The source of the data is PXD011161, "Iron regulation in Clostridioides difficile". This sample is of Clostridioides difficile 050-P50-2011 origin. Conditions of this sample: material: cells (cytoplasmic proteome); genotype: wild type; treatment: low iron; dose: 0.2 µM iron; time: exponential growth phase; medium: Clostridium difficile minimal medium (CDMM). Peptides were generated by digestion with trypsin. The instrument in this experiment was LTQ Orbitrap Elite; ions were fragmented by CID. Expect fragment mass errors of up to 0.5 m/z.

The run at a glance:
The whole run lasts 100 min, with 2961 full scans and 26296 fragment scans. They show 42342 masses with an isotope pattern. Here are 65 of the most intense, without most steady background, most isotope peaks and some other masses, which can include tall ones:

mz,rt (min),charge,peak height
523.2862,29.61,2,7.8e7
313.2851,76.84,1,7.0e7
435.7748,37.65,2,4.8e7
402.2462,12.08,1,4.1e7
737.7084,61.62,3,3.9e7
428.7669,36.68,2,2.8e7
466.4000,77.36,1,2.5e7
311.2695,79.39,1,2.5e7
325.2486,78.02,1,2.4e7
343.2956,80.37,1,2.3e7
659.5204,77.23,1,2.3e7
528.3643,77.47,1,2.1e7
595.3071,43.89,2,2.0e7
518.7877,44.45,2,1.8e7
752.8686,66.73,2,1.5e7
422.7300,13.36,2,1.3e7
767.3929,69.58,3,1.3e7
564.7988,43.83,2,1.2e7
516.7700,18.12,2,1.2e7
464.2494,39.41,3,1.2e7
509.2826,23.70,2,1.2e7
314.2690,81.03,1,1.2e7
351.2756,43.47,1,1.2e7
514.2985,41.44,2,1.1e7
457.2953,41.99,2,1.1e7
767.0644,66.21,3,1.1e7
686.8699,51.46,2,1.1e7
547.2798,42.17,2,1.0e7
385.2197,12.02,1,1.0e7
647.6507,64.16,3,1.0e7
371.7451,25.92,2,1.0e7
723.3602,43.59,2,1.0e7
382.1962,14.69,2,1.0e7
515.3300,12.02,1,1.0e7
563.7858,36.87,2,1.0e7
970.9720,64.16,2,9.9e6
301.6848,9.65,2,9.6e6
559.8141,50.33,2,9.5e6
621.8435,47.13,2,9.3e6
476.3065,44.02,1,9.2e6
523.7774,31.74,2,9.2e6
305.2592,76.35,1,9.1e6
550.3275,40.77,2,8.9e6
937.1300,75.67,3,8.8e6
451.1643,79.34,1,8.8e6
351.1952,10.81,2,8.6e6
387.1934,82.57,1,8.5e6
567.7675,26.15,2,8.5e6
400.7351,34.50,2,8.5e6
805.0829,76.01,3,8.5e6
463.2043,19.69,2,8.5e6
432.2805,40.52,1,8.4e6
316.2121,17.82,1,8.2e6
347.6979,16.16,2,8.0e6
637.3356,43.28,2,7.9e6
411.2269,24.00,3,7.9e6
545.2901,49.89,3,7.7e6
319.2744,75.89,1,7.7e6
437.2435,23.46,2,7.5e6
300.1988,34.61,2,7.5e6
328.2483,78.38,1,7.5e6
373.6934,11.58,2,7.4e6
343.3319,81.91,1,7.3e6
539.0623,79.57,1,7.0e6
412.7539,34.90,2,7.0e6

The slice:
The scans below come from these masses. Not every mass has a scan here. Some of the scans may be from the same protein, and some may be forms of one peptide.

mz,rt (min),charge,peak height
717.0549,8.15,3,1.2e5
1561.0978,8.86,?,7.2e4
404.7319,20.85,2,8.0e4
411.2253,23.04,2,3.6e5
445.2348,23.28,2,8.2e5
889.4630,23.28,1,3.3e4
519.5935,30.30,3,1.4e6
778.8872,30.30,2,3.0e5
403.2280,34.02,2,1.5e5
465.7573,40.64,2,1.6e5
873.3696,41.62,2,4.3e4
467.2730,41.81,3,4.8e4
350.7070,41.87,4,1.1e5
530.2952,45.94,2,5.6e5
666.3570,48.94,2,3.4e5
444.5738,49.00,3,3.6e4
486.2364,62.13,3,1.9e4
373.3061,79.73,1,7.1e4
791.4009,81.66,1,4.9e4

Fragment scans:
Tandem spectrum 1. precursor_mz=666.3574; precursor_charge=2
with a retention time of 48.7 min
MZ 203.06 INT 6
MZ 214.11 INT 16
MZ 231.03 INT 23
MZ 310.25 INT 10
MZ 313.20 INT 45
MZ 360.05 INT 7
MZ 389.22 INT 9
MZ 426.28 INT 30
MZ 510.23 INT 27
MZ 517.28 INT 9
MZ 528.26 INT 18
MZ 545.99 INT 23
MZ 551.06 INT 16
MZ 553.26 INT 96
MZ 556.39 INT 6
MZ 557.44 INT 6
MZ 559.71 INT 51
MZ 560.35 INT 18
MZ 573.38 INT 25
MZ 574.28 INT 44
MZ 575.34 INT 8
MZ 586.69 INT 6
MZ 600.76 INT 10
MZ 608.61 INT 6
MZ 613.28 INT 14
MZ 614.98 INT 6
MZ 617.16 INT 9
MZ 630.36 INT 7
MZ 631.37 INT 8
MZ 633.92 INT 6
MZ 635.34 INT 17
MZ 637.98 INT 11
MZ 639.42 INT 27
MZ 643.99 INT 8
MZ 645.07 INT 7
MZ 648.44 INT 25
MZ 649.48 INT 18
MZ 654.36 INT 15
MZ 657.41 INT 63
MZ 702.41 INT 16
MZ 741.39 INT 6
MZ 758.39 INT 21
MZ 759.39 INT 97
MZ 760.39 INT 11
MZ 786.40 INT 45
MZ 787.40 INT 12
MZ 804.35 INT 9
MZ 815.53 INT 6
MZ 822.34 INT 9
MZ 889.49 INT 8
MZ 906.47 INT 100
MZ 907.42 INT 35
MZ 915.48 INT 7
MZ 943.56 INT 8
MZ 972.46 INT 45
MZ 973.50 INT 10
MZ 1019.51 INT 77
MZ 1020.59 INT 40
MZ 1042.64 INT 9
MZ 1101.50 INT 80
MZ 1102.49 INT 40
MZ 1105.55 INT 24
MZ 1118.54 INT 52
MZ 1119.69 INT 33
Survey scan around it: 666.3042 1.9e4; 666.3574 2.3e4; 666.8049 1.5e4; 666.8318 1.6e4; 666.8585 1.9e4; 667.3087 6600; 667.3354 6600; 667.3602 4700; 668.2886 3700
What it could be:
1. NVVIFGQGQVDR (99%)
From: Proline racemase (A8DEZ8)
Fragment annotation:
MZ 203.06 INT 6 [unassigned]
MZ 214.11 INT 16 [b2]
MZ 231.03 INT 23 [unassigned]
MZ 310.25 INT 10 [unassigned]
MZ 313.20 INT 45 [b3]
MZ 360.05 INT 7 [unassigned]
MZ 389.22 INT 9 [y3]
MZ 426.28 INT 30 [b4]
MZ 510.23 INT 27 [y9++]
MZ 517.28 INT 9 [y4]
MZ 528.26 INT 18 [unassigned]
MZ 545.99 INT 23 [unassigned]
MZ 551.06 INT 16 [unassigned]
MZ 553.26 INT 96 [unassigned]
MZ 556.39 INT 6 [b5-NH3]
MZ 557.44 INT 6 [unassigned]
MZ 559.71 INT 51 [y10++]
MZ 560.35 INT 18 [unassigned]
MZ 573.38 INT 25 [b5]
MZ 574.28 INT 44 [y5]
MZ 575.34 INT 8 [y5 isotope]
MZ 586.69 INT 6 [unassigned]
MZ 600.76 INT 10 [unassigned]
MZ 608.61 INT 6 [unassigned]
MZ 613.28 INT 14 [b6-NH3]
MZ 614.98 INT 6 [unassigned]
MZ 617.16 INT 9 [unassigned]
MZ 630.36 INT 7 [b6]
MZ 631.37 INT 8 [unassigned]
MZ 633.92 INT 6 [unassigned]
MZ 635.34 INT 17 [unassigned]
MZ 637.98 INT 11 [unassigned]
MZ 639.42 INT 27 [unassigned]
MZ 643.99 INT 8 [unassigned]
MZ 645.07 INT 7 [unassigned]
MZ 648.44 INT 25 [unassigned]
MZ 649.48 INT 18 [unassigned]
MZ 654.36 INT 15 [unassigned]
MZ 657.41 INT 63 [prec-H2O++]
MZ 702.41 INT 16 [y6]
MZ 741.39 INT 6 [unassigned]
MZ 758.39 INT 21 [b7]
MZ 759.39 INT 97 [y7]
MZ 760.39 INT 11 [y7 isotope]
MZ 786.40 INT 45 [unassigned]
MZ 787.40 INT 12 [unassigned]
MZ 804.35 INT 9 [unassigned]
MZ 815.53 INT 6 [b8]
MZ 822.34 INT 9 [unassigned]
MZ 889.49 INT 8 [y8-NH3]
MZ 906.47 INT 100 [y8]
MZ 907.42 INT 35 [y8 isotope]
MZ 915.48 INT 7 [a9]
MZ 943.56 INT 8 [b9]
MZ 972.46 INT 45 [unassigned]
MZ 973.50 INT 10 [unassigned]
MZ 1019.51 INT 77 [y9]
MZ 1020.59 INT 40 [y9 isotope]
MZ 1042.64 INT 9 [b10]
MZ 1101.50 INT 80 [unassigned]
MZ 1102.49 INT 40 [unassigned]
MZ 1105.55 INT 24 [unassigned]
MZ 1118.54 INT 52 [y10]
MZ 1119.69 INT 33 [y10 isotope]

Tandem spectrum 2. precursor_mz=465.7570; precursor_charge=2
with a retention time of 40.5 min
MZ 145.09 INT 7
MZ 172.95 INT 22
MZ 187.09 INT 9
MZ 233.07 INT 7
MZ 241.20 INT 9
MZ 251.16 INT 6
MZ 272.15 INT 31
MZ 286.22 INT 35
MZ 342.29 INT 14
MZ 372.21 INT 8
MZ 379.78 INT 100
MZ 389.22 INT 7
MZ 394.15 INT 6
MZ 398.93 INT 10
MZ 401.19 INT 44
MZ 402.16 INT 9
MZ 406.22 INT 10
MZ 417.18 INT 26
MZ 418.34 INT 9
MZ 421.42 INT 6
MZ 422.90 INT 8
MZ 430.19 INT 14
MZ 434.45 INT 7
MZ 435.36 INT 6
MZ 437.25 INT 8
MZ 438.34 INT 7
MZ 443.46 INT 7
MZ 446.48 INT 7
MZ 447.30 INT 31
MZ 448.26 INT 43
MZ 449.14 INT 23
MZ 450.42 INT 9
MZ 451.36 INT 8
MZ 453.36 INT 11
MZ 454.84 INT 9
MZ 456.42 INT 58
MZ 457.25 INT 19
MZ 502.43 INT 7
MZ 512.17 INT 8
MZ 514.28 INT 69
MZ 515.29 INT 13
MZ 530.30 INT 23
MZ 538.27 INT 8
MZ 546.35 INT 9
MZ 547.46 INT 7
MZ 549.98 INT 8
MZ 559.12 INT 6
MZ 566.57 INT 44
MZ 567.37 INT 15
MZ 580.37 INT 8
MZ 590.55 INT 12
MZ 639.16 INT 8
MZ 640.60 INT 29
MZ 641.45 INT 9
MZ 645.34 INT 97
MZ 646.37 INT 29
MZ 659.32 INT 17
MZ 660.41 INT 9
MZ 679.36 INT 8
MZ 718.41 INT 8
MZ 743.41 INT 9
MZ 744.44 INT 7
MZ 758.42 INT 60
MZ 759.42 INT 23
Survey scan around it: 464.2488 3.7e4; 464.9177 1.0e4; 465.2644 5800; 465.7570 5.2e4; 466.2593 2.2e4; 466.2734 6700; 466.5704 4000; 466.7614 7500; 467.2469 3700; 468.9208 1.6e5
What it could be:
1. TAIMLEPR (99%)
From: Proline racemase (A8DEZ8)
Fragment annotation:
MZ 145.09 INT 7 [a2]
MZ 172.95 INT 22 [b2]
MZ 187.09 INT 9 [unassigned]
MZ 233.07 INT 7 [unassigned]
MZ 241.20 INT 9 [unassigned]
MZ 251.16 INT 6 [unassigned]
MZ 272.15 INT 31 [y2]
MZ 286.22 INT 35 [b3]
MZ 342.29 INT 14 [unassigned]
MZ 372.21 INT 8 [unassigned]
MZ 379.78 INT 100 [y6++]
MZ 389.22 INT 7 [a4]
MZ 394.15 INT 6 [unassigned]
MZ 398.93 INT 10 [unassigned]
MZ 401.19 INT 44 [y3]
MZ 402.16 INT 9 [y3 isotope]
MZ 406.22 INT 10 [unassigned]
MZ 417.18 INT 26 [b4]
MZ 418.34 INT 9 [b4 isotope]
MZ 421.42 INT 6 [unassigned]
MZ 422.90 INT 8 [unassigned]
MZ 430.19 INT 14 [unassigned]
MZ 434.45 INT 7 [unassigned]
MZ 435.36 INT 6 [unassigned]
MZ 437.25 INT 8 [unassigned]
MZ 438.34 INT 7 [unassigned]
MZ 443.46 INT 7 [unassigned]
MZ 446.48 INT 7 [unassigned]
MZ 447.30 INT 31 [unassigned]
MZ 448.26 INT 43 [unassigned]
MZ 449.14 INT 23 [unassigned]
MZ 450.42 INT 9 [unassigned]
MZ 451.36 INT 8 [unassigned]
MZ 453.36 INT 11 [unassigned]
MZ 454.84 INT 9 [unassigned]
MZ 456.42 INT 58 [prec-H2O++]
MZ 457.25 INT 19 [unassigned]
MZ 502.43 INT 7 [unassigned]
MZ 512.17 INT 8 [unassigned]
MZ 514.28 INT 69 [y4]
MZ 515.29 INT 13 [y4 isotope]
MZ 530.30 INT 23 [b5]
MZ 538.27 INT 8 [unassigned]
MZ 546.35 INT 9 [unassigned]
MZ 547.46 INT 7 [unassigned]
MZ 549.98 INT 8 [unassigned]
MZ 559.12 INT 6 [unassigned]
MZ 566.57 INT 44 [unassigned]
MZ 567.37 INT 15 [unassigned]
MZ 580.37 INT 8 [unassigned]
MZ 590.55 INT 12 [unassigned]
MZ 639.16 INT 8 [unassigned]
MZ 640.60 INT 29 [unassigned]
MZ 641.45 INT 9 [unassigned]
MZ 645.34 INT 97 [y5]
MZ 646.37 INT 29 [y5 isotope]
MZ 659.32 INT 17 [b6]
MZ 660.41 INT 9 [b6 isotope]
MZ 679.36 INT 8 [unassigned]
MZ 718.41 INT 8 [unassigned]
MZ 743.41 INT 9 [unassigned]
MZ 744.44 INT 7 [unassigned]
MZ 758.42 INT 60 [y6]
MZ 759.42 INT 23 [y6 isotope]

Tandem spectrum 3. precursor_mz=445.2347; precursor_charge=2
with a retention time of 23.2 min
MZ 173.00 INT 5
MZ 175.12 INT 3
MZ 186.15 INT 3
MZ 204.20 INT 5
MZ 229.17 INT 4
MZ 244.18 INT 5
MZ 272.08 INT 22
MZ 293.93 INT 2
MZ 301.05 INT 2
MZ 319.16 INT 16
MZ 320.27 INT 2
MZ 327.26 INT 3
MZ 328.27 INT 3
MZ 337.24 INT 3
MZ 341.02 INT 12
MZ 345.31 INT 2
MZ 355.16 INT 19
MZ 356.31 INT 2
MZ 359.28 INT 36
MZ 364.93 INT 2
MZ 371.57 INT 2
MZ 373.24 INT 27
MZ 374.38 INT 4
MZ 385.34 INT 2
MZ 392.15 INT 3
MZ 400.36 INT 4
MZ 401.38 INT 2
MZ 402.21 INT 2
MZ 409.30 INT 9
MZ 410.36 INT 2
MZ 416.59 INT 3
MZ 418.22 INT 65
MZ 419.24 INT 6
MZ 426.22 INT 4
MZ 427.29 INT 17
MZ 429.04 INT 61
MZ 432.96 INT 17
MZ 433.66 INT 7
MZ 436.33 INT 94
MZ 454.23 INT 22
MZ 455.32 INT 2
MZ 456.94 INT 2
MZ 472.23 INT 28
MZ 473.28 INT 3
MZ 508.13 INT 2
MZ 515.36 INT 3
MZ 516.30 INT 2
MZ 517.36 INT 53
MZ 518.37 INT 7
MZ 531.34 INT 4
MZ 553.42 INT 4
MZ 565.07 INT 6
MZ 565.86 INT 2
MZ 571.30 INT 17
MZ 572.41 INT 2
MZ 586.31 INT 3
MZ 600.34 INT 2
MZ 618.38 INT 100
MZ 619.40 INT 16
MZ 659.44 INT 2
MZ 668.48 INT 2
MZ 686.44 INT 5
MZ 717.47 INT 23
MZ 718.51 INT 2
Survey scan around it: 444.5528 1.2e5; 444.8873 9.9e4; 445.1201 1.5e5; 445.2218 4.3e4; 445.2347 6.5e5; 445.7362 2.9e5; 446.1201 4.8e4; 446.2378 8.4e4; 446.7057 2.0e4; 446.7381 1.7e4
What it could be:
1. GDVTVVDGK (99%)
From: Proline racemase (A8DEZ8)
Fragment annotation:
MZ 173.00 INT 5 [b2]
MZ 175.12 INT 3 [unassigned]
MZ 186.15 INT 3 [y2-H2O]
MZ 204.20 INT 5 [y2]
MZ 229.17 INT 4 [unassigned]
MZ 244.18 INT 5 [a3]
MZ 272.08 INT 22 [b3]
MZ 293.93 INT 2 [unassigned]
MZ 301.05 INT 2 [unassigned]
MZ 319.16 INT 16 [y3]
MZ 320.27 INT 2 [unassigned]
MZ 327.26 INT 3 [unassigned]
MZ 328.27 INT 3 [unassigned]
MZ 337.24 INT 3 [unassigned]
MZ 341.02 INT 12 [unassigned]
MZ 345.31 INT 2 [unassigned]
MZ 355.16 INT 19 [b4-H2O]
MZ 356.31 INT 2 [b4-H2O isotope]
MZ 359.28 INT 36 [y7++]
MZ 364.93 INT 2 [unassigned]
MZ 371.57 INT 2 [unassigned]
MZ 373.24 INT 27 [b4]
MZ 374.38 INT 4 [b4 isotope]
MZ 385.34 INT 2 [unassigned]
MZ 392.15 INT 3 [unassigned]
MZ 400.36 INT 4 [unassigned]
MZ 401.38 INT 2 [unassigned]
MZ 402.21 INT 2 [unassigned]
MZ 409.30 INT 9 [unassigned]
MZ 410.36 INT 2 [unassigned]
MZ 416.59 INT 3 [unassigned]
MZ 418.22 INT 65 [y4]
MZ 419.24 INT 6 [y4 isotope]
MZ 426.22 INT 4 [unassigned]
MZ 427.29 INT 17 [unassigned]
MZ 429.04 INT 61 [unassigned]
MZ 432.96 INT 17 [unassigned]
MZ 433.66 INT 7 [unassigned]
MZ 436.33 INT 94 [prec-H2O++]
MZ 454.23 INT 22 [b5-H2O]
MZ 455.32 INT 2 [b5-H2O isotope]
MZ 456.94 INT 2 [unassigned]
MZ 472.23 INT 28 [b5]
MZ 473.28 INT 3 [b5 isotope]
MZ 508.13 INT 2 [unassigned]
MZ 515.36 INT 3 [unassigned]
MZ 516.30 INT 2 [unassigned]
MZ 517.36 INT 53 [y5]
MZ 518.37 INT 7 [y5 isotope]
MZ 531.34 INT 4 [unassigned]
MZ 553.42 INT 4 [unassigned]
MZ 565.07 INT 6 [unassigned]
MZ 565.86 INT 2 [unassigned]
MZ 571.30 INT 17 [b6]
MZ 572.41 INT 2 [b6 isotope]
MZ 586.31 INT 3 [unassigned]
MZ 600.34 INT 2 [unassigned]
MZ 618.38 INT 100 [y6]
MZ 619.40 INT 16 [y6 isotope]
MZ 659.44 INT 2 [unassigned]
MZ 668.48 INT 2 [unassigned]
MZ 686.44 INT 5 [b7]
MZ 717.47 INT 23 [y7]
MZ 718.51 INT 2 [y7 isotope]

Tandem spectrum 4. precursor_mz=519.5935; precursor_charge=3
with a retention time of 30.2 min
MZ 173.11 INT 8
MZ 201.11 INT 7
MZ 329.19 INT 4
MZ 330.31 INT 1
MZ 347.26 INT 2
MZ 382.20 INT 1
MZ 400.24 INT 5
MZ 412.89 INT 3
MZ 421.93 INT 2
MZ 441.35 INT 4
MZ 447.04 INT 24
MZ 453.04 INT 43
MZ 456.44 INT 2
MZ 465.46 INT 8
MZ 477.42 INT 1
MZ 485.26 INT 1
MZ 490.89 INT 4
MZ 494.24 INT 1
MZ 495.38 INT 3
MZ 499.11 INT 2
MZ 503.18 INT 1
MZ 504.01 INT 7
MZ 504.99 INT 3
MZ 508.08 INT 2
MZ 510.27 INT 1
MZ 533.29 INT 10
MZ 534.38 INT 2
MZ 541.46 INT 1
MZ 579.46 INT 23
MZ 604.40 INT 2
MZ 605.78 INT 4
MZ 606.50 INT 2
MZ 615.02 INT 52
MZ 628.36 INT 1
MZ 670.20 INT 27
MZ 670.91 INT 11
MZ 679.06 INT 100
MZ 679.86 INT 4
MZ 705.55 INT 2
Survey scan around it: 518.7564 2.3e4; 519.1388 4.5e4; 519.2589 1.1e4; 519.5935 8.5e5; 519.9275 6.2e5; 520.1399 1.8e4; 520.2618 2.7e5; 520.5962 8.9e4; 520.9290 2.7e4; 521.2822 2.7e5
What it could be:
1. SIQAIDSHTAGEATR (99%)
From: Proline racemase (A8DEZ8)
Fragment annotation:
MZ 173.11 INT 8 [a2]
MZ 201.11 INT 7 [b2]
MZ 329.19 INT 4 [unassigned]
MZ 330.31 INT 1 [unassigned]
MZ 347.26 INT 2 [unassigned]
MZ 382.20 INT 1 [unassigned]
MZ 400.24 INT 5 [b4]
MZ 412.89 INT 3 [unassigned]
MZ 421.93 INT 2 [unassigned]
MZ 441.35 INT 4 [unassigned]
MZ 447.04 INT 24 [y13-H2O+++]
MZ 453.04 INT 43 [y13+++]
MZ 456.44 INT 2 [unassigned]
MZ 465.46 INT 8 [y9++]
MZ 477.42 INT 1 [unassigned]
MZ 485.26 INT 1 [unassigned]
MZ 490.89 INT 4 [unassigned]
MZ 494.24 INT 1 [unassigned]
MZ 495.38 INT 3 [b5-H2O]
MZ 499.11 INT 2 [unassigned]
MZ 503.18 INT 1 [unassigned]
MZ 504.01 INT 7 [unassigned]
MZ 504.99 INT 3 [unassigned]
MZ 508.08 INT 2 [unassigned]
MZ 510.27 INT 1 [unassigned]
MZ 533.29 INT 10 [y5]
MZ 534.38 INT 2 [y5 isotope]
MZ 541.46 INT 1 [unassigned]
MZ 579.46 INT 23 [y11++]
MZ 604.40 INT 2 [y6]
MZ 605.78 INT 4 [unassigned]
MZ 606.50 INT 2 [unassigned]
MZ 615.02 INT 52 [y12++]
MZ 628.36 INT 1 [b6]
MZ 670.20 INT 27 [y13-H2O++ or y13-NH3++]
MZ 670.91 INT 11 [unassigned]
MZ 679.06 INT 100 [y13++]
MZ 679.86 INT 4 [unassigned]
MZ 705.55 INT 2 [unassigned]

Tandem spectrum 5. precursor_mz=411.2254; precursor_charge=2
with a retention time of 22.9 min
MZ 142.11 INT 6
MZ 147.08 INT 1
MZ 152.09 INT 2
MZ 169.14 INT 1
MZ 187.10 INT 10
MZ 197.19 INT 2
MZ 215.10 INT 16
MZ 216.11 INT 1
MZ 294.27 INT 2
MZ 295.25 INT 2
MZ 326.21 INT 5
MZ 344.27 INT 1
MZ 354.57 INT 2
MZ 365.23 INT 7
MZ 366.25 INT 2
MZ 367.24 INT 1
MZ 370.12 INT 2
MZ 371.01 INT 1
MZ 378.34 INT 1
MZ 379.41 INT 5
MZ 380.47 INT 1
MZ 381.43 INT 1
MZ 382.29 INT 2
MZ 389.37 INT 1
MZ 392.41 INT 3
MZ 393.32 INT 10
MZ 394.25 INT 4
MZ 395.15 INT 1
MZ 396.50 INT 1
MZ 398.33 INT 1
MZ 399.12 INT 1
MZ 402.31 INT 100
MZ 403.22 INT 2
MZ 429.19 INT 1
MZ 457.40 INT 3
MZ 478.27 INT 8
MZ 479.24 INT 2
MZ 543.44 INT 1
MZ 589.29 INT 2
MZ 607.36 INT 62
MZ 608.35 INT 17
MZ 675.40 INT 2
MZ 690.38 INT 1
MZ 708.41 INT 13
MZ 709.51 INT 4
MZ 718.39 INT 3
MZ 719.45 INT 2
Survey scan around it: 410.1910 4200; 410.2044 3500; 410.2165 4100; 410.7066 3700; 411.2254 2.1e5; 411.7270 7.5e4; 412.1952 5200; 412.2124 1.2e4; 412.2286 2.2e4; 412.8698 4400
What it could be:
1. LTELAM(+15.99)K (99%)
From: Proline racemase (A8DEZ8)
Fragment annotation:
MZ 142.11 INT 6 [unassigned]
MZ 147.08 INT 1 [unassigned]
MZ 152.09 INT 2 [unassigned]
MZ 169.14 INT 1 [unassigned]
MZ 187.10 INT 10 [a2]
MZ 197.19 INT 2 [unassigned]
MZ 215.10 INT 16 [b2]
MZ 216.11 INT 1 [unassigned]
MZ 294.27 INT 2 [unassigned]
MZ 295.25 INT 2 [unassigned]
MZ 326.21 INT 5 [b3-H2O]
MZ 344.27 INT 1 [unassigned]
MZ 354.57 INT 2 [unassigned]
MZ 365.23 INT 7 [y3]
MZ 366.25 INT 2 [y3 isotope]
MZ 367.24 INT 1 [unassigned]
MZ 370.12 INT 2 [unassigned]
MZ 371.01 INT 1 [unassigned]
MZ 378.34 INT 1 [unassigned]
MZ 379.41 INT 5 [unassigned]
MZ 380.47 INT 1 [unassigned]
MZ 381.43 INT 1 [unassigned]
MZ 382.29 INT 2 [unassigned]
MZ 389.37 INT 1 [unassigned]
MZ 392.41 INT 3 [unassigned]
MZ 393.32 INT 10 [unassigned]
MZ 394.25 INT 4 [unassigned]
MZ 395.15 INT 1 [unassigned]
MZ 396.50 INT 1 [unassigned]
MZ 398.33 INT 1 [unassigned]
MZ 399.12 INT 1 [unassigned]
MZ 402.31 INT 100 [prec-H2O++]
MZ 403.22 INT 2 [unassigned]
MZ 429.19 INT 1 [unassigned]
MZ 457.40 INT 3 [b4]
MZ 478.27 INT 8 [y4]
MZ 479.24 INT 2 [y4 isotope]
MZ 543.44 INT 1 [unassigned]
MZ 589.29 INT 2 [y5-H2O]
MZ 607.36 INT 62 [y5]
MZ 608.35 INT 17 [y5 isotope]
MZ 675.40 INT 2 [unassigned]
MZ 690.38 INT 1 [unassigned]
MZ 708.41 INT 13 [y6]
MZ 709.51 INT 4 [y6 isotope]
MZ 718.39 INT 3 [unassigned]
MZ 719.45 INT 2 [unassigned]

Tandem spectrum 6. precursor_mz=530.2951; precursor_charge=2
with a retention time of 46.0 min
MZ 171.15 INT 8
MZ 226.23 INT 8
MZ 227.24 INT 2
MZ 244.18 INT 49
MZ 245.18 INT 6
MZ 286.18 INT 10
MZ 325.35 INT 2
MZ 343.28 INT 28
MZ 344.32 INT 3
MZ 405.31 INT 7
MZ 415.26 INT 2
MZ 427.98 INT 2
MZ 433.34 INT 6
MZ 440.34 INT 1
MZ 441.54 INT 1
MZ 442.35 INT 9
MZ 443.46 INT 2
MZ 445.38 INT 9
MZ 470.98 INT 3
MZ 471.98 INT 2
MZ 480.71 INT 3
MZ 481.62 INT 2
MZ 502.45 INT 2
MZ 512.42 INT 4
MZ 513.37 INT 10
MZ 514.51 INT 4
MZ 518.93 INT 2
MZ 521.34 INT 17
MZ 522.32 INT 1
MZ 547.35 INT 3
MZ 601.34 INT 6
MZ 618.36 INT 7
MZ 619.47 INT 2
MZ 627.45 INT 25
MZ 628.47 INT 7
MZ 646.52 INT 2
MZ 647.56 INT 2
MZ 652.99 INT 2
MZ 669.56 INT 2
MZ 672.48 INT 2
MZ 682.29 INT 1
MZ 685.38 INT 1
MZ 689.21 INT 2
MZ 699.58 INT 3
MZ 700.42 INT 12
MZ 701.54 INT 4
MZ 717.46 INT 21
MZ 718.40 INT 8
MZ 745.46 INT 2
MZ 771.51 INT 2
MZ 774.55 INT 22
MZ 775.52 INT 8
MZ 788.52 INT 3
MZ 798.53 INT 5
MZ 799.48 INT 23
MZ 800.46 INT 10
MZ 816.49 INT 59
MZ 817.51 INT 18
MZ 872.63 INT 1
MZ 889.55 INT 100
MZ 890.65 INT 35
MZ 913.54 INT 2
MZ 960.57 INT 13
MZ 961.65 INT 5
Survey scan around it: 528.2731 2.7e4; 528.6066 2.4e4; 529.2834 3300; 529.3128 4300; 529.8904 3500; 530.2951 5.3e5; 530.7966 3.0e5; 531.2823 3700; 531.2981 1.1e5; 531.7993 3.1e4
What it could be:
1. VADFNAVVPK (99%)
From: Proline racemase (A8DEZ8)
Fragment annotation:
MZ 171.15 INT 8 [b2]
MZ 226.23 INT 8 [y2-H2O]
MZ 227.24 INT 2 [unassigned]
MZ 244.18 INT 49 [y2]
MZ 245.18 INT 6 [unassigned]
MZ 286.18 INT 10 [b3]
MZ 325.35 INT 2 [y3-H2O]
MZ 343.28 INT 28 [y3]
MZ 344.32 INT 3 [unassigned]
MZ 405.31 INT 7 [a4]
MZ 415.26 INT 2 [unassigned]
MZ 427.98 INT 2 [unassigned]
MZ 433.34 INT 6 [b4]
MZ 440.34 INT 1 [unassigned]
MZ 441.54 INT 1 [unassigned]
MZ 442.35 INT 9 [y4]
MZ 443.46 INT 2 [y4 isotope]
MZ 445.38 INT 9 [y8++]
MZ 470.98 INT 3 [unassigned]
MZ 471.98 INT 2 [unassigned]
MZ 480.71 INT 3 [y9++]
MZ 481.62 INT 2 [unassigned]
MZ 502.45 INT 2 [unassigned]
MZ 512.42 INT 4 [unassigned]
MZ 513.37 INT 10 [y5]
MZ 514.51 INT 4 [y5 isotope]
MZ 518.93 INT 2 [unassigned]
MZ 521.34 INT 17 [prec-H2O++]
MZ 522.32 INT 1 [unassigned]
MZ 547.35 INT 3 [b5]
MZ 601.34 INT 6 [b6-NH3]
MZ 618.36 INT 7 [b6]
MZ 619.47 INT 2 [b6 isotope]
MZ 627.45 INT 25 [y6]
MZ 628.47 INT 7 [y6 isotope]
MZ 646.52 INT 2 [unassigned]
MZ 647.56 INT 2 [unassigned]
MZ 652.99 INT 2 [unassigned]
MZ 669.56 INT 2 [unassigned]
MZ 672.48 INT 2 [unassigned]
MZ 682.29 INT 1 [unassigned]
MZ 685.38 INT 1 [unassigned]
MZ 689.21 INT 2 [unassigned]
MZ 699.58 INT 3 [unassigned]
MZ 700.42 INT 12 [b7-NH3]
MZ 701.54 INT 4 [b7-NH3 isotope]
MZ 717.46 INT 21 [b7]
MZ 718.40 INT 8 [b7 isotope]
MZ 745.46 INT 2 [unassigned]
MZ 771.51 INT 2 [unassigned]
MZ 774.55 INT 22 [y7]
MZ 775.52 INT 8 [y7 isotope]
MZ 788.52 INT 3 [a8]
MZ 798.53 INT 5 [b8-H2O]
MZ 799.48 INT 23 [b8-NH3]
MZ 800.46 INT 10 [b8-NH3 isotope]
MZ 816.49 INT 59 [b8]
MZ 817.51 INT 18 [b8 isotope]
MZ 872.63 INT 1 [unassigned]
MZ 889.55 INT 100 [y8]
MZ 890.65 INT 35 [y8 isotope]
MZ 913.54 INT 2 [b9]
MZ 960.57 INT 13 [y9]
MZ 961.65 INT 5 [y9 isotope]

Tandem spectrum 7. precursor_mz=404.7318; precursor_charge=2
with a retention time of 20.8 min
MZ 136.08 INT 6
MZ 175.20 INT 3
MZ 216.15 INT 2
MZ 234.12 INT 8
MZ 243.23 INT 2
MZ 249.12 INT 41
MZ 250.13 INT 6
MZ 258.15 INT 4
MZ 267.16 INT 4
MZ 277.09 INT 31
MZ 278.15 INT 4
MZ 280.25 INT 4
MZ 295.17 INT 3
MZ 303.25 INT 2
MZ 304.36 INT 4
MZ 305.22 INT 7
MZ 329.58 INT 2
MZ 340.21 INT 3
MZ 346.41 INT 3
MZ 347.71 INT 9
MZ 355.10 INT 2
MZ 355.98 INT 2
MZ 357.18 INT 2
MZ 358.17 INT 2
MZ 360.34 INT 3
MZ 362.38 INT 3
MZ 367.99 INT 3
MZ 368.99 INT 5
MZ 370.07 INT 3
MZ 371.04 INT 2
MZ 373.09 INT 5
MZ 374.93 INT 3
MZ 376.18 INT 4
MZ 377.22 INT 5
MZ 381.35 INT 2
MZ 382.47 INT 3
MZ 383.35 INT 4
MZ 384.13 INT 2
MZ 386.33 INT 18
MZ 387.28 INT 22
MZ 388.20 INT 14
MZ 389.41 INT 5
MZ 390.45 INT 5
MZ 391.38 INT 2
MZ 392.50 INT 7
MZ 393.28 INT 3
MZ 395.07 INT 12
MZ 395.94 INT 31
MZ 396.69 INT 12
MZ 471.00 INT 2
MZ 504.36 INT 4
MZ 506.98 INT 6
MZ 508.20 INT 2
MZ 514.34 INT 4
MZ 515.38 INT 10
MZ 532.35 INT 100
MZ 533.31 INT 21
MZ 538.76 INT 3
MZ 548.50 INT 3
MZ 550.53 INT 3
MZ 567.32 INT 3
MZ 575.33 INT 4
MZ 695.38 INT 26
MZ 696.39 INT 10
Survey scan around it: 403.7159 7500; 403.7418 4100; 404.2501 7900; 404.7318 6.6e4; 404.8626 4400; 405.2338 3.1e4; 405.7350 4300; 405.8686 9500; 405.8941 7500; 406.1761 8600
What it could be: no peptide assigned

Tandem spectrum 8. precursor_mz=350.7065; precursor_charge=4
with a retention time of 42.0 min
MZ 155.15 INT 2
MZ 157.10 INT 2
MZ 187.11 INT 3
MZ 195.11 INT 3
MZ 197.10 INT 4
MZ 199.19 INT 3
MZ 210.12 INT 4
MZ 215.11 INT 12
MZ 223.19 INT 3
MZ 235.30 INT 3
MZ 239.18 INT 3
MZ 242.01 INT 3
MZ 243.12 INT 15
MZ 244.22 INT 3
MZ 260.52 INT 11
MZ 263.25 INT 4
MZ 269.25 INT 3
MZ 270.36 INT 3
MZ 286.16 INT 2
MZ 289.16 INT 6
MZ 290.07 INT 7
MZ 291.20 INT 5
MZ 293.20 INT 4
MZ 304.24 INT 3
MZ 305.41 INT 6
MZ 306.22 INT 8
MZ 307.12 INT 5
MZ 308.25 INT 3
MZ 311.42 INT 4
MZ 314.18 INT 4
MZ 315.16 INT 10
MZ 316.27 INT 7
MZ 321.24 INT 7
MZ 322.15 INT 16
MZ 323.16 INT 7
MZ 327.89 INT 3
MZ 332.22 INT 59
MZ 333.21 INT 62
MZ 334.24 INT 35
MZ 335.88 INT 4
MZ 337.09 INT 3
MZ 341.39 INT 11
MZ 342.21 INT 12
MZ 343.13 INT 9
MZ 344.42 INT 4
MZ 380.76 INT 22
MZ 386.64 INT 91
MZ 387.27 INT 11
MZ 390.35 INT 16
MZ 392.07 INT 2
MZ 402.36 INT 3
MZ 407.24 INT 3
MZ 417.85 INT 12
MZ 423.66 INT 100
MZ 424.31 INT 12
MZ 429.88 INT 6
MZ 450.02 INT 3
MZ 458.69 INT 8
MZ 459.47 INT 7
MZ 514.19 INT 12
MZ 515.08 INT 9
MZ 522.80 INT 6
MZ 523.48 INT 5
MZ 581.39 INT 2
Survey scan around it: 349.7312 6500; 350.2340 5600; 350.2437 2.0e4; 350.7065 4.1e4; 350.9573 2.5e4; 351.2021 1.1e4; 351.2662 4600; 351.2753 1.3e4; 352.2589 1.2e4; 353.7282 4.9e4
What it could be:
1. IEIQHPTLAHIK (99%)
From: Proline racemase (A8DEZ8)
Fragment annotation:
MZ 155.15 INT 2 [unassigned]
MZ 157.10 INT 2 [unassigned]
MZ 187.11 INT 3 [unassigned]
MZ 195.11 INT 3 [unassigned]
MZ 197.10 INT 4 [unassigned]
MZ 199.19 INT 3 [unassigned]
MZ 210.12 INT 4 [unassigned]
MZ 215.11 INT 12 [a2]
MZ 223.19 INT 3 [unassigned]
MZ 235.30 INT 3 [unassigned]
MZ 239.18 INT 3 [unassigned]
MZ 242.01 INT 3 [unassigned]
MZ 243.12 INT 15 [b2]
MZ 244.22 INT 3 [unassigned]
MZ 260.52 INT 11 [unassigned]
MZ 263.25 INT 4 [unassigned]
MZ 269.25 INT 3 [unassigned]
MZ 270.36 INT 3 [unassigned]
MZ 286.16 INT 2 [unassigned]
MZ 289.16 INT 6 [unassigned]
MZ 290.07 INT 7 [unassigned]
MZ 291.20 INT 5 [unassigned]
MZ 293.20 INT 4 [unassigned]
MZ 304.24 INT 3 [unassigned]
MZ 305.41 INT 6 [unassigned]
MZ 306.22 INT 8 [unassigned]
MZ 307.12 INT 5 [unassigned]
MZ 308.25 INT 3 [unassigned]
MZ 311.42 INT 4 [unassigned]
MZ 314.18 INT 4 [unassigned]
MZ 315.16 INT 10 [unassigned]
MZ 316.27 INT 7 [unassigned]
MZ 321.24 INT 7 [unassigned]
MZ 322.15 INT 16 [unassigned]
MZ 323.16 INT 7 [unassigned]
MZ 327.89 INT 3 [unassigned]
MZ 332.22 INT 59 [unassigned]
MZ 333.21 INT 62 [unassigned]
MZ 334.24 INT 35 [unassigned]
MZ 335.88 INT 4 [unassigned]
MZ 337.09 INT 3 [unassigned]
MZ 341.39 INT 11 [unassigned]
MZ 342.21 INT 12 [y6++]
MZ 343.13 INT 9 [unassigned]
MZ 344.42 INT 4 [unassigned]
MZ 380.76 INT 22 [unassigned]
MZ 386.64 INT 91 [y10+++]
MZ 387.27 INT 11 [unassigned]
MZ 390.35 INT 16 [y7++]
MZ 392.07 INT 2 [unassigned]
MZ 402.36 INT 3 [unassigned]
MZ 407.24 INT 3 [unassigned]
MZ 417.85 INT 12 [unassigned]
MZ 423.66 INT 100 [unassigned]
MZ 424.31 INT 12 [unassigned]
MZ 429.88 INT 6 [unassigned]
MZ 450.02 INT 3 [unassigned]
MZ 458.69 INT 8 [unassigned]
MZ 459.47 INT 7 [unassigned]
MZ 514.19 INT 12 [unassigned]
MZ 515.08 INT 9 [unassigned]
MZ 522.80 INT 6 [unassigned]
MZ 523.48 INT 5 [unassigned]
MZ 581.39 INT 2 [y5]

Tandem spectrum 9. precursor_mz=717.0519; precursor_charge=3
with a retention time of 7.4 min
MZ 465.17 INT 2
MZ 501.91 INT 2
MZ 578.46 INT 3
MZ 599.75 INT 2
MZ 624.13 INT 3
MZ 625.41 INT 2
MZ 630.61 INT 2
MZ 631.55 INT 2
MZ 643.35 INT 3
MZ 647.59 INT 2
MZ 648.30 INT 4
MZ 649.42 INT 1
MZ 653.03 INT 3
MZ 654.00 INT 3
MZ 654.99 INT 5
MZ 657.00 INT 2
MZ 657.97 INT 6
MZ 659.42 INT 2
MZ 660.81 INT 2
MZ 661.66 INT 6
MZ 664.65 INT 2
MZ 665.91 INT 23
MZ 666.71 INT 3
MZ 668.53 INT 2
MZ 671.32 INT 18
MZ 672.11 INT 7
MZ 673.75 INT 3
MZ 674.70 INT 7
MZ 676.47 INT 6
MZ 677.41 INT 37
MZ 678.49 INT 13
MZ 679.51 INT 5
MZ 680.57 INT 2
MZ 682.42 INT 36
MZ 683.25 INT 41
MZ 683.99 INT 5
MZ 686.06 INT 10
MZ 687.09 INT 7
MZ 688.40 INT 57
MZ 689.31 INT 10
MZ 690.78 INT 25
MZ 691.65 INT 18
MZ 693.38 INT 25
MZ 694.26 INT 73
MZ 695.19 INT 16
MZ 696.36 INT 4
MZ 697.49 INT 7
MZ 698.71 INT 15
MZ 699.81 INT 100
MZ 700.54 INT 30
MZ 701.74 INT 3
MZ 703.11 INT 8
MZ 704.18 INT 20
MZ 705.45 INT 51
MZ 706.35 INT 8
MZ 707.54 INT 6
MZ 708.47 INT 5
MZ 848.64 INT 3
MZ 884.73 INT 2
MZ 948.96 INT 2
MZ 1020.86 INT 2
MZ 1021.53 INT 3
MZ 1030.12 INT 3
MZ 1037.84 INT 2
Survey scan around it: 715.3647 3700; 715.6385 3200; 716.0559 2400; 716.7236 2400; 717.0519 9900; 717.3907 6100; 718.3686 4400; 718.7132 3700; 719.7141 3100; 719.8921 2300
What it could be: unassigned

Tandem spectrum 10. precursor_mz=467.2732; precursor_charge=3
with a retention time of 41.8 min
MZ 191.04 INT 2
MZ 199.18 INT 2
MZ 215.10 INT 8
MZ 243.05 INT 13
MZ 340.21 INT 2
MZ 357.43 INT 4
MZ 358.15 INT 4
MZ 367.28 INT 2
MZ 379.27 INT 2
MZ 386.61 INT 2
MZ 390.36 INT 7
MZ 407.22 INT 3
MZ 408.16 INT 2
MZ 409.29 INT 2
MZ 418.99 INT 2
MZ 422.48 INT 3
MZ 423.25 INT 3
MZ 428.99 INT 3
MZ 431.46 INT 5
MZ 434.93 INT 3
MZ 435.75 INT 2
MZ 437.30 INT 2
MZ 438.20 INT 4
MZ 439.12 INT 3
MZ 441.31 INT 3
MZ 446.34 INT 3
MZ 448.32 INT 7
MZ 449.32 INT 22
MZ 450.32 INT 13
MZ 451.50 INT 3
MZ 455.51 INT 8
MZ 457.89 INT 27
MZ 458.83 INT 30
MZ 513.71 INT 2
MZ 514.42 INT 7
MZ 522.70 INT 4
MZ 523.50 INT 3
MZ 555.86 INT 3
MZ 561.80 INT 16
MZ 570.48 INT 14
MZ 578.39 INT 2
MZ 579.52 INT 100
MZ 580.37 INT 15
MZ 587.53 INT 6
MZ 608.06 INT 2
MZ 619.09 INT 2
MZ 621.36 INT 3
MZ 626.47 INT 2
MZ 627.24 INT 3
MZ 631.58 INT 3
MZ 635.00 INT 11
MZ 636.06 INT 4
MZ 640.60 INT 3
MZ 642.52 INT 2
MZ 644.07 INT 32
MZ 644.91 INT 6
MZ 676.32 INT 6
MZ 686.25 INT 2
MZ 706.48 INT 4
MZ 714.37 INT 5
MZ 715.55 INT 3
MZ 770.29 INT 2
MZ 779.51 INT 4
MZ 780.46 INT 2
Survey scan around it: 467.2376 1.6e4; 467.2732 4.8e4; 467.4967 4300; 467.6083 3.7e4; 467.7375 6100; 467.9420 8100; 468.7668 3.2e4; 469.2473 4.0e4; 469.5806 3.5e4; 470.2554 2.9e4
What it could be:
1. IEIQHPTLAHIK (99%)
From: Proline racemase (A8DEZ8)
Fragment annotation:
MZ 191.04 INT 2 [unassigned]
MZ 199.18 INT 2 [unassigned]
MZ 215.10 INT 8 [a2]
MZ 243.05 INT 13 [b2]
MZ 340.21 INT 2 [unassigned]
MZ 357.43 INT 4 [unassigned]
MZ 358.15 INT 4 [unassigned]
MZ 367.28 INT 2 [unassigned]
MZ 379.27 INT 2 [unassigned]
MZ 386.61 INT 2 [unassigned]
MZ 390.36 INT 7 [unassigned]
MZ 407.22 INT 3 [unassigned]
MZ 408.16 INT 2 [unassigned]
MZ 409.29 INT 2 [unassigned]
MZ 418.99 INT 2 [unassigned]
MZ 422.48 INT 3 [unassigned]
MZ 423.25 INT 3 [unassigned]
MZ 428.99 INT 3 [unassigned]
MZ 431.46 INT 5 [unassigned]
MZ 434.93 INT 3 [unassigned]
MZ 435.75 INT 2 [unassigned]
MZ 437.30 INT 2 [unassigned]
MZ 438.20 INT 4 [unassigned]
MZ 439.12 INT 3 [unassigned]
MZ 441.31 INT 3 [unassigned]
MZ 446.34 INT 3 [unassigned]
MZ 448.32 INT 7 [unassigned]
MZ 449.32 INT 22 [unassigned]
MZ 450.32 INT 13 [unassigned]
MZ 451.50 INT 3 [unassigned]
MZ 455.51 INT 8 [unassigned]
MZ 457.89 INT 27 [b8-H2O++]
MZ 458.83 INT 30 [y8++]
MZ 513.71 INT 2 [unassigned]
MZ 514.42 INT 7 [unassigned]
MZ 522.70 INT 4 [unassigned]
MZ 523.50 INT 3 [unassigned]
MZ 555.86 INT 3 [unassigned]
MZ 561.80 INT 16 [b10-H2O++]
MZ 570.48 INT 14 [y10-H2O++ or b10++]
MZ 578.39 INT 2 [unassigned]
MZ 579.52 INT 100 [y10++]
MZ 580.37 INT 15 [unassigned]
MZ 587.53 INT 6 [unassigned]
MZ 608.06 INT 2 [unassigned]
MZ 619.09 INT 2 [unassigned]
MZ 621.36 INT 3 [b5]
MZ 626.47 INT 2 [unassigned]
MZ 627.24 INT 3 [unassigned]
MZ 631.58 INT 3 [unassigned]
MZ 635.00 INT 11 [y11-H2O++]
MZ 636.06 INT 4 [unassigned]
MZ 640.60 INT 3 [unassigned]
MZ 642.52 INT 2 [unassigned]
MZ 644.07 INT 32 [y11++]
MZ 644.91 INT 6 [unassigned]
MZ 676.32 INT 6 [unassigned]
MZ 686.25 INT 2 [unassigned]
MZ 706.48 INT 4 [unassigned]
MZ 714.37 INT 5 [unassigned]
MZ 715.55 INT 3 [unassigned]
MZ 770.29 INT 2 [unassigned]
MZ 779.51 INT 4 [y7]
MZ 780.46 INT 2 [y7 isotope]

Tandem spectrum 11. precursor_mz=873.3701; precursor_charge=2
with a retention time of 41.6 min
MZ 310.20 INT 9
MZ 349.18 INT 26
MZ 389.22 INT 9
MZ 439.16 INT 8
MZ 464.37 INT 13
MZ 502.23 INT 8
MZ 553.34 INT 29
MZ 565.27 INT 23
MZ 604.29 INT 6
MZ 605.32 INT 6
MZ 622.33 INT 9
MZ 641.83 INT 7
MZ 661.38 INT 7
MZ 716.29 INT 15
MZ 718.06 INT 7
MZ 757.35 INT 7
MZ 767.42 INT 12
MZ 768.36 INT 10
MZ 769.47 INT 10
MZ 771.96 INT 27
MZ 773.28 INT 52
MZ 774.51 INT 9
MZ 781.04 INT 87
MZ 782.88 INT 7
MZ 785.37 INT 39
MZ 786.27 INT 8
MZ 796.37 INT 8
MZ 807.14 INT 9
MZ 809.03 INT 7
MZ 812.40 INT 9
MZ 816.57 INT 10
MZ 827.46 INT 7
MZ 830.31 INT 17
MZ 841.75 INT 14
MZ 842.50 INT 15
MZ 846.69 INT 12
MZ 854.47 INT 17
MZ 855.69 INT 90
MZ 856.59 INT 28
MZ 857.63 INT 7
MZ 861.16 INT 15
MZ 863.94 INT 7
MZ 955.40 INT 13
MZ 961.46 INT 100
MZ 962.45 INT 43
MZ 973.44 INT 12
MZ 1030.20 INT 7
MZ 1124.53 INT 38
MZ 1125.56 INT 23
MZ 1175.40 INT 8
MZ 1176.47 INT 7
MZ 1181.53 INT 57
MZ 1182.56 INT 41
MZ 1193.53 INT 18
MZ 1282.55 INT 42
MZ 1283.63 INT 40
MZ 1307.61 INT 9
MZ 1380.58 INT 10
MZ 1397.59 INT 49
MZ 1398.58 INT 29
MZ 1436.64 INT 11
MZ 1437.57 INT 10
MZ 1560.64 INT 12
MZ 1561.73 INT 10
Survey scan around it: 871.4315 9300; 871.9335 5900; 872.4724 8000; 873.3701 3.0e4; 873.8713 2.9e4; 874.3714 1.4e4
What it could be:
1. NAYDTGYSTGYNEYK (99%)
From: YHYH domain-containing protein (SAMEA1402399_02518, A0AB74QFF3)
Fragment annotation:
MZ 310.20 INT 9 [y2]
MZ 349.18 INT 26 [b3]
MZ 389.22 INT 9 [unassigned]
MZ 439.16 INT 8 [y3]
MZ 464.37 INT 13 [b4]
MZ 502.23 INT 8 [unassigned]
MZ 553.34 INT 29 [y4]
MZ 565.27 INT 23 [b5]
MZ 604.29 INT 6 [b6-H2O]
MZ 605.32 INT 6 [b6-NH3]
MZ 622.33 INT 9 [b6]
MZ 641.83 INT 7 [y11++]
MZ 661.38 INT 7 [unassigned]
MZ 716.29 INT 15 [y5]
MZ 718.06 INT 7 [unassigned]
MZ 757.35 INT 7 [a7]
MZ 767.42 INT 12 [b7-H2O]
MZ 768.36 INT 10 [unassigned]
MZ 769.47 INT 10 [unassigned]
MZ 771.96 INT 27 [y13-H2O++]
MZ 773.28 INT 52 [y6]
MZ 774.51 INT 9 [unassigned]
MZ 781.04 INT 87 [y13++]
MZ 782.88 INT 7 [unassigned]
MZ 785.37 INT 39 [b7]
MZ 786.27 INT 8 [b7 isotope]
MZ 796.37 INT 8 [unassigned]
MZ 807.14 INT 9 [unassigned]
MZ 809.03 INT 7 [unassigned]
MZ 812.40 INT 9 [unassigned]
MZ 816.57 INT 10 [y14++]
MZ 827.46 INT 7 [unassigned]
MZ 830.31 INT 17 [unassigned]
MZ 841.75 INT 14 [unassigned]
MZ 842.50 INT 15 [unassigned]
MZ 846.69 INT 12 [unassigned]
MZ 854.47 INT 17 [unassigned]
MZ 855.69 INT 90 [unassigned]
MZ 856.59 INT 28 [unassigned]
MZ 857.63 INT 7 [unassigned]
MZ 861.16 INT 15 [unassigned]
MZ 863.94 INT 7 [unassigned]
MZ 955.40 INT 13 [b9-H2O]
MZ 961.46 INT 100 [y8]
MZ 962.45 INT 43 [y8 isotope]
MZ 973.44 INT 12 [b9]
MZ 1030.20 INT 7 [unassigned]
MZ 1124.53 INT 38 [y9]
MZ 1125.56 INT 23 [y9 isotope]
MZ 1175.40 INT 8 [b11-H2O]
MZ 1176.47 INT 7 [unassigned]
MZ 1181.53 INT 57 [y10]
MZ 1182.56 INT 41 [y10 isotope]
MZ 1193.53 INT 18 [b11]
MZ 1282.55 INT 42 [y11]
MZ 1283.63 INT 40 [y11 isotope]
MZ 1307.61 INT 9 [b12]
MZ 1380.58 INT 10 [y12-NH3]
MZ 1397.59 INT 49 [y12]
MZ 1398.58 INT 29 [y12 isotope]
MZ 1436.64 INT 11 [b13]
MZ 1437.57 INT 10 [b13 isotope]
MZ 1560.64 INT 12 [y13]
MZ 1561.73 INT 10 [y13 isotope]

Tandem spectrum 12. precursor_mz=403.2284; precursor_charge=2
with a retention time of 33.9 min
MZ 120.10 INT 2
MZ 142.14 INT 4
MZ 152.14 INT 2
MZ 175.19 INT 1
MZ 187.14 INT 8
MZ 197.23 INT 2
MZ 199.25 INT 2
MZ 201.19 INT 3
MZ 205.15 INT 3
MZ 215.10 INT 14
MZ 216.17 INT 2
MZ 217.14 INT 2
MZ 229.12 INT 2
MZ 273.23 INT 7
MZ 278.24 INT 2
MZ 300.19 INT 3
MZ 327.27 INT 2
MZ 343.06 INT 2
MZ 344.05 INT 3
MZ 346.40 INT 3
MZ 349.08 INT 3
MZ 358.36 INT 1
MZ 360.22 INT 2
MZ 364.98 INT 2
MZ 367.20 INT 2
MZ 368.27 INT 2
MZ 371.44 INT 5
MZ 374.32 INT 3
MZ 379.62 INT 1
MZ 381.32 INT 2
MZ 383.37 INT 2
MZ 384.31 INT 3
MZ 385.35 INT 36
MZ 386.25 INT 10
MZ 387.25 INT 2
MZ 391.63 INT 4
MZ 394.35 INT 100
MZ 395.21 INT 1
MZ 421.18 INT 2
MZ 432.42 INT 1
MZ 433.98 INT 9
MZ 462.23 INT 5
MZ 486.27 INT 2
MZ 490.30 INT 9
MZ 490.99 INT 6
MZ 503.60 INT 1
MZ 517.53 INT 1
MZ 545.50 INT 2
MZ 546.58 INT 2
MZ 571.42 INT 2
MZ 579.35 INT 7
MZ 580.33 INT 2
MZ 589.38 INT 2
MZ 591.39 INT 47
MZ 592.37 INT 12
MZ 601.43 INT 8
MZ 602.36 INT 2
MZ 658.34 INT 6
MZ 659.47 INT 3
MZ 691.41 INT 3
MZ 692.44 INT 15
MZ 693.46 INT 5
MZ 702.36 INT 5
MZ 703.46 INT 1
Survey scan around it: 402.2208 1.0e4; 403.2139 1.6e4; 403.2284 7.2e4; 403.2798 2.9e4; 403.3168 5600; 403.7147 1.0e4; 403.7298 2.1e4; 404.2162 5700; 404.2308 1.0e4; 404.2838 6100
Relative to scan 5, this peptide measures about 15.99 Da lighter. The peaks in common include scan 5's b2. Moved by the same mass: scan 5's y3 to 349.08, y4 to 462.23, y5 to 591.39, y6 to 692.44.
What it could be:
1. LTELAMK (99%)
From: Proline racemase (A8DEZ8)
Fragment annotation:
MZ 120.10 INT 2 [unassigned]
MZ 142.14 INT 4 [unassigned]
MZ 152.14 INT 2 [unassigned]
MZ 175.19 INT 1 [unassigned]
MZ 187.14 INT 8 [a2]
MZ 197.23 INT 2 [unassigned]
MZ 199.25 INT 2 [unassigned]
MZ 201.19 INT 3 [unassigned]
MZ 205.15 INT 3 [unassigned]
MZ 215.10 INT 14 [b2]
MZ 216.17 INT 2 [unassigned]
MZ 217.14 INT 2 [unassigned]
MZ 229.12 INT 2 [unassigned]
MZ 273.23 INT 7 [unassigned]
MZ 278.24 INT 2 [unassigned]
MZ 300.19 INT 3 [unassigned]
MZ 327.27 INT 2 [unassigned]
MZ 343.06 INT 2 [unassigned]
MZ 344.05 INT 3 [b3]
MZ 346.40 INT 3 [unassigned]
MZ 349.08 INT 3 [y3]
MZ 358.36 INT 1 [unassigned]
MZ 360.22 INT 2 [unassigned]
MZ 364.98 INT 2 [unassigned]
MZ 367.20 INT 2 [unassigned]
MZ 368.27 INT 2 [unassigned]
MZ 371.44 INT 5 [unassigned]
MZ 374.32 INT 3 [unassigned]
MZ 379.62 INT 1 [unassigned]
MZ 381.32 INT 2 [unassigned]
MZ 383.37 INT 2 [unassigned]
MZ 384.31 INT 3 [unassigned]
MZ 385.35 INT 36 [unassigned]
MZ 386.25 INT 10 [unassigned]
MZ 387.25 INT 2 [unassigned]
MZ 391.63 INT 4 [unassigned]
MZ 394.35 INT 100 [prec-H2O++]
MZ 395.21 INT 1 [unassigned]
MZ 421.18 INT 2 [unassigned]
MZ 432.42 INT 1 [unassigned]
MZ 433.98 INT 9 [unassigned]
MZ 462.23 INT 5 [y4]
MZ 486.27 INT 2 [unassigned]
MZ 490.30 INT 9 [unassigned]
MZ 490.99 INT 6 [unassigned]
MZ 503.60 INT 1 [unassigned]
MZ 517.53 INT 1 [unassigned]
MZ 545.50 INT 2 [unassigned]
MZ 546.58 INT 2 [unassigned]
MZ 571.42 INT 2 [unassigned]
MZ 579.35 INT 7 [unassigned]
MZ 580.33 INT 2 [unassigned]
MZ 589.38 INT 2 [unassigned]
MZ 591.39 INT 47 [y5]
MZ 592.37 INT 12 [y5 isotope]
MZ 601.43 INT 8 [unassigned]
MZ 602.36 INT 2 [unassigned]
MZ 658.34 INT 6 [unassigned]
MZ 659.47 INT 3 [unassigned]
MZ 691.41 INT 3 [unassigned]
MZ 692.44 INT 15 [y6]
MZ 693.46 INT 5 [y6 isotope]
MZ 702.36 INT 5 [unassigned]
MZ 703.46 INT 1 [unassigned]

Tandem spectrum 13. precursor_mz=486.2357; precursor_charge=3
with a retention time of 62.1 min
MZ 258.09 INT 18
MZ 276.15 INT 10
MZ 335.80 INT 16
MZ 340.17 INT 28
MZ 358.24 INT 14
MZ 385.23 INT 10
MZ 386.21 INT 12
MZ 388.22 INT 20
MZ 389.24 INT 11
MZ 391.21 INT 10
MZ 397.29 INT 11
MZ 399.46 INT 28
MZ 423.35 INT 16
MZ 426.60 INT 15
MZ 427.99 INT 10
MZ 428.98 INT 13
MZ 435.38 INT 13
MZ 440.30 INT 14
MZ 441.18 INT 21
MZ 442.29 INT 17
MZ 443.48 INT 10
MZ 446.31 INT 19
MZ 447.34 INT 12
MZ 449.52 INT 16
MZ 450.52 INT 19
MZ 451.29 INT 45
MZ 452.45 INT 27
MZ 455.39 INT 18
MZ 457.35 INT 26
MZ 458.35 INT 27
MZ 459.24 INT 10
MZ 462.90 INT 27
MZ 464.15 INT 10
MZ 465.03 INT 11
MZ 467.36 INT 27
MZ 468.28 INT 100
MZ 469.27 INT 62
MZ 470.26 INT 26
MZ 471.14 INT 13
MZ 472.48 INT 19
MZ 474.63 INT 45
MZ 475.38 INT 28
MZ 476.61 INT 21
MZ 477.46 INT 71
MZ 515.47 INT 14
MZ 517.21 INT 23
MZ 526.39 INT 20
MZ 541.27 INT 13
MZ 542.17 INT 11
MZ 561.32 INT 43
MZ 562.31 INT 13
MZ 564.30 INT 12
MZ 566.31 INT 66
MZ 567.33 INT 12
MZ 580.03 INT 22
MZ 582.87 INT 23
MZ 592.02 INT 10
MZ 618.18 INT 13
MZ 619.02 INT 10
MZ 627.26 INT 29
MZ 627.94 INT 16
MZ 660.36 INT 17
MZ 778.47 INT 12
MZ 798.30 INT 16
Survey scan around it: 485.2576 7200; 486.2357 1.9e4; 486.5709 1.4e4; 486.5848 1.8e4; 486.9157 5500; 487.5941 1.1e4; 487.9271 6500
What it could be:
1. EYLEENLDYLR (90%)
From: Proline racemase (A8DEZ8)
Fragment annotation:
MZ 258.09 INT 18 [unassigned]
MZ 276.15 INT 10 [unassigned]
MZ 335.80 INT 16 [unassigned]
MZ 340.17 INT 28 [y5++]
MZ 358.24 INT 14 [unassigned]
MZ 385.23 INT 10 [unassigned]
MZ 386.21 INT 12 [unassigned]
MZ 388.22 INT 20 [unassigned]
MZ 389.24 INT 11 [unassigned]
MZ 391.21 INT 10 [unassigned]
MZ 397.29 INT 11 [y6++]
MZ 399.46 INT 28 [unassigned]
MZ 423.35 INT 16 [unassigned]
MZ 426.60 INT 15 [unassigned]
MZ 427.99 INT 10 [unassigned]
MZ 428.98 INT 13 [unassigned]
MZ 435.38 INT 13 [unassigned]
MZ 440.30 INT 14 [unassigned]
MZ 441.18 INT 21 [unassigned]
MZ 442.29 INT 17 [unassigned]
MZ 443.48 INT 10 [unassigned]
MZ 446.31 INT 19 [b7++]
MZ 447.34 INT 12 [unassigned]
MZ 449.52 INT 16 [unassigned]
MZ 450.52 INT 19 [unassigned]
MZ 451.29 INT 45 [y3]
MZ 452.45 INT 27 [unassigned]
MZ 455.39 INT 18 [unassigned]
MZ 457.35 INT 26 [unassigned]
MZ 458.35 INT 27 [unassigned]
MZ 459.24 INT 10 [unassigned]
MZ 462.90 INT 27 [unassigned]
MZ 464.15 INT 10 [unassigned]
MZ 465.03 INT 11 [unassigned]
MZ 467.36 INT 27 [unassigned]
MZ 468.28 INT 100 [unassigned]
MZ 469.27 INT 62 [unassigned]
MZ 470.26 INT 26 [unassigned]
MZ 471.14 INT 13 [unassigned]
MZ 472.48 INT 19 [unassigned]
MZ 474.63 INT 45 [unassigned]
MZ 475.38 INT 28 [unassigned]
MZ 476.61 INT 21 [unassigned]
MZ 477.46 INT 71 [unassigned]
MZ 515.47 INT 14 [unassigned]
MZ 517.21 INT 23 [unassigned]
MZ 526.39 INT 20 [y8++]
MZ 541.27 INT 13 [unassigned]
MZ 542.17 INT 11 [unassigned]
MZ 561.32 INT 43 [unassigned]
MZ 562.31 INT 13 [unassigned]
MZ 564.30 INT 12 [unassigned]
MZ 566.31 INT 66 [y4]
MZ 567.33 INT 12 [y4 isotope]
MZ 580.03 INT 22 [unassigned]
MZ 582.87 INT 23 [y9++]
MZ 592.02 INT 10 [unassigned]
MZ 618.18 INT 13 [unassigned]
MZ 619.02 INT 10 [unassigned]
MZ 627.26 INT 29 [unassigned]
MZ 627.94 INT 16 [unassigned]
MZ 660.36 INT 17 [unassigned]
MZ 778.47 INT 12 [b6]
MZ 798.30 INT 16 [unassigned]

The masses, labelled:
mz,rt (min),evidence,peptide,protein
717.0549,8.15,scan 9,unlabelled,-
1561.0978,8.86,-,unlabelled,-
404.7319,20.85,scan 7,unlabelled,-
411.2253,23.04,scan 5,LTELAM(+15.99)K,Proline racemase (A8DEZ8)
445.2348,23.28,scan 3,GDVTVVDGK,Proline racemase (A8DEZ8)
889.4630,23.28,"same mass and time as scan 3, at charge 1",GDVTVVDGK,Proline racemase (A8DEZ8)
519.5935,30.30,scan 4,SIQAIDSHTAGEATR,Proline racemase (A8DEZ8)
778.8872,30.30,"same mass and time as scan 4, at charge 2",SIQAIDSHTAGEATR,Proline racemase (A8DEZ8)
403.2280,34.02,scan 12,LTELAMK,Proline racemase (A8DEZ8)
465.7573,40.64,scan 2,TAIMLEPR,Proline racemase (A8DEZ8)
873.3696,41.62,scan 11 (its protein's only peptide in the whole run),NAYDTGYSTGYNEYK,YHYH domain-containing protein (A0AB74QFF3) (rests on one peptide)
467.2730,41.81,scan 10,IEIQHPTLAHIK,Proline racemase (A8DEZ8)
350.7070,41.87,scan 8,IEIQHPTLAHIK,Proline racemase (A8DEZ8)
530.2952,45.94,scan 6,VADFNAVVPK,Proline racemase (A8DEZ8)
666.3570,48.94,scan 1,NVVIFGQGQVDR,Proline racemase (A8DEZ8)
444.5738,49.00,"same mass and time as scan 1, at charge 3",NVVIFGQGQVDR,Proline racemase (A8DEZ8)
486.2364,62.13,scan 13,EYLEENLDYLR,Proline racemase (A8DEZ8)
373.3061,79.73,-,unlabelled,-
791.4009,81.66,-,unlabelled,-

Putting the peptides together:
- Scans 1, 2, 3, 4, 5, 6, 8, 10, 12 and 13: 8 peptides of Proline racemase (A8DEZ8). These scans cover residues 6-20, 39-57, 128-136, 195-201, 210-221, 241-252 and 298-307 of its 335 residues.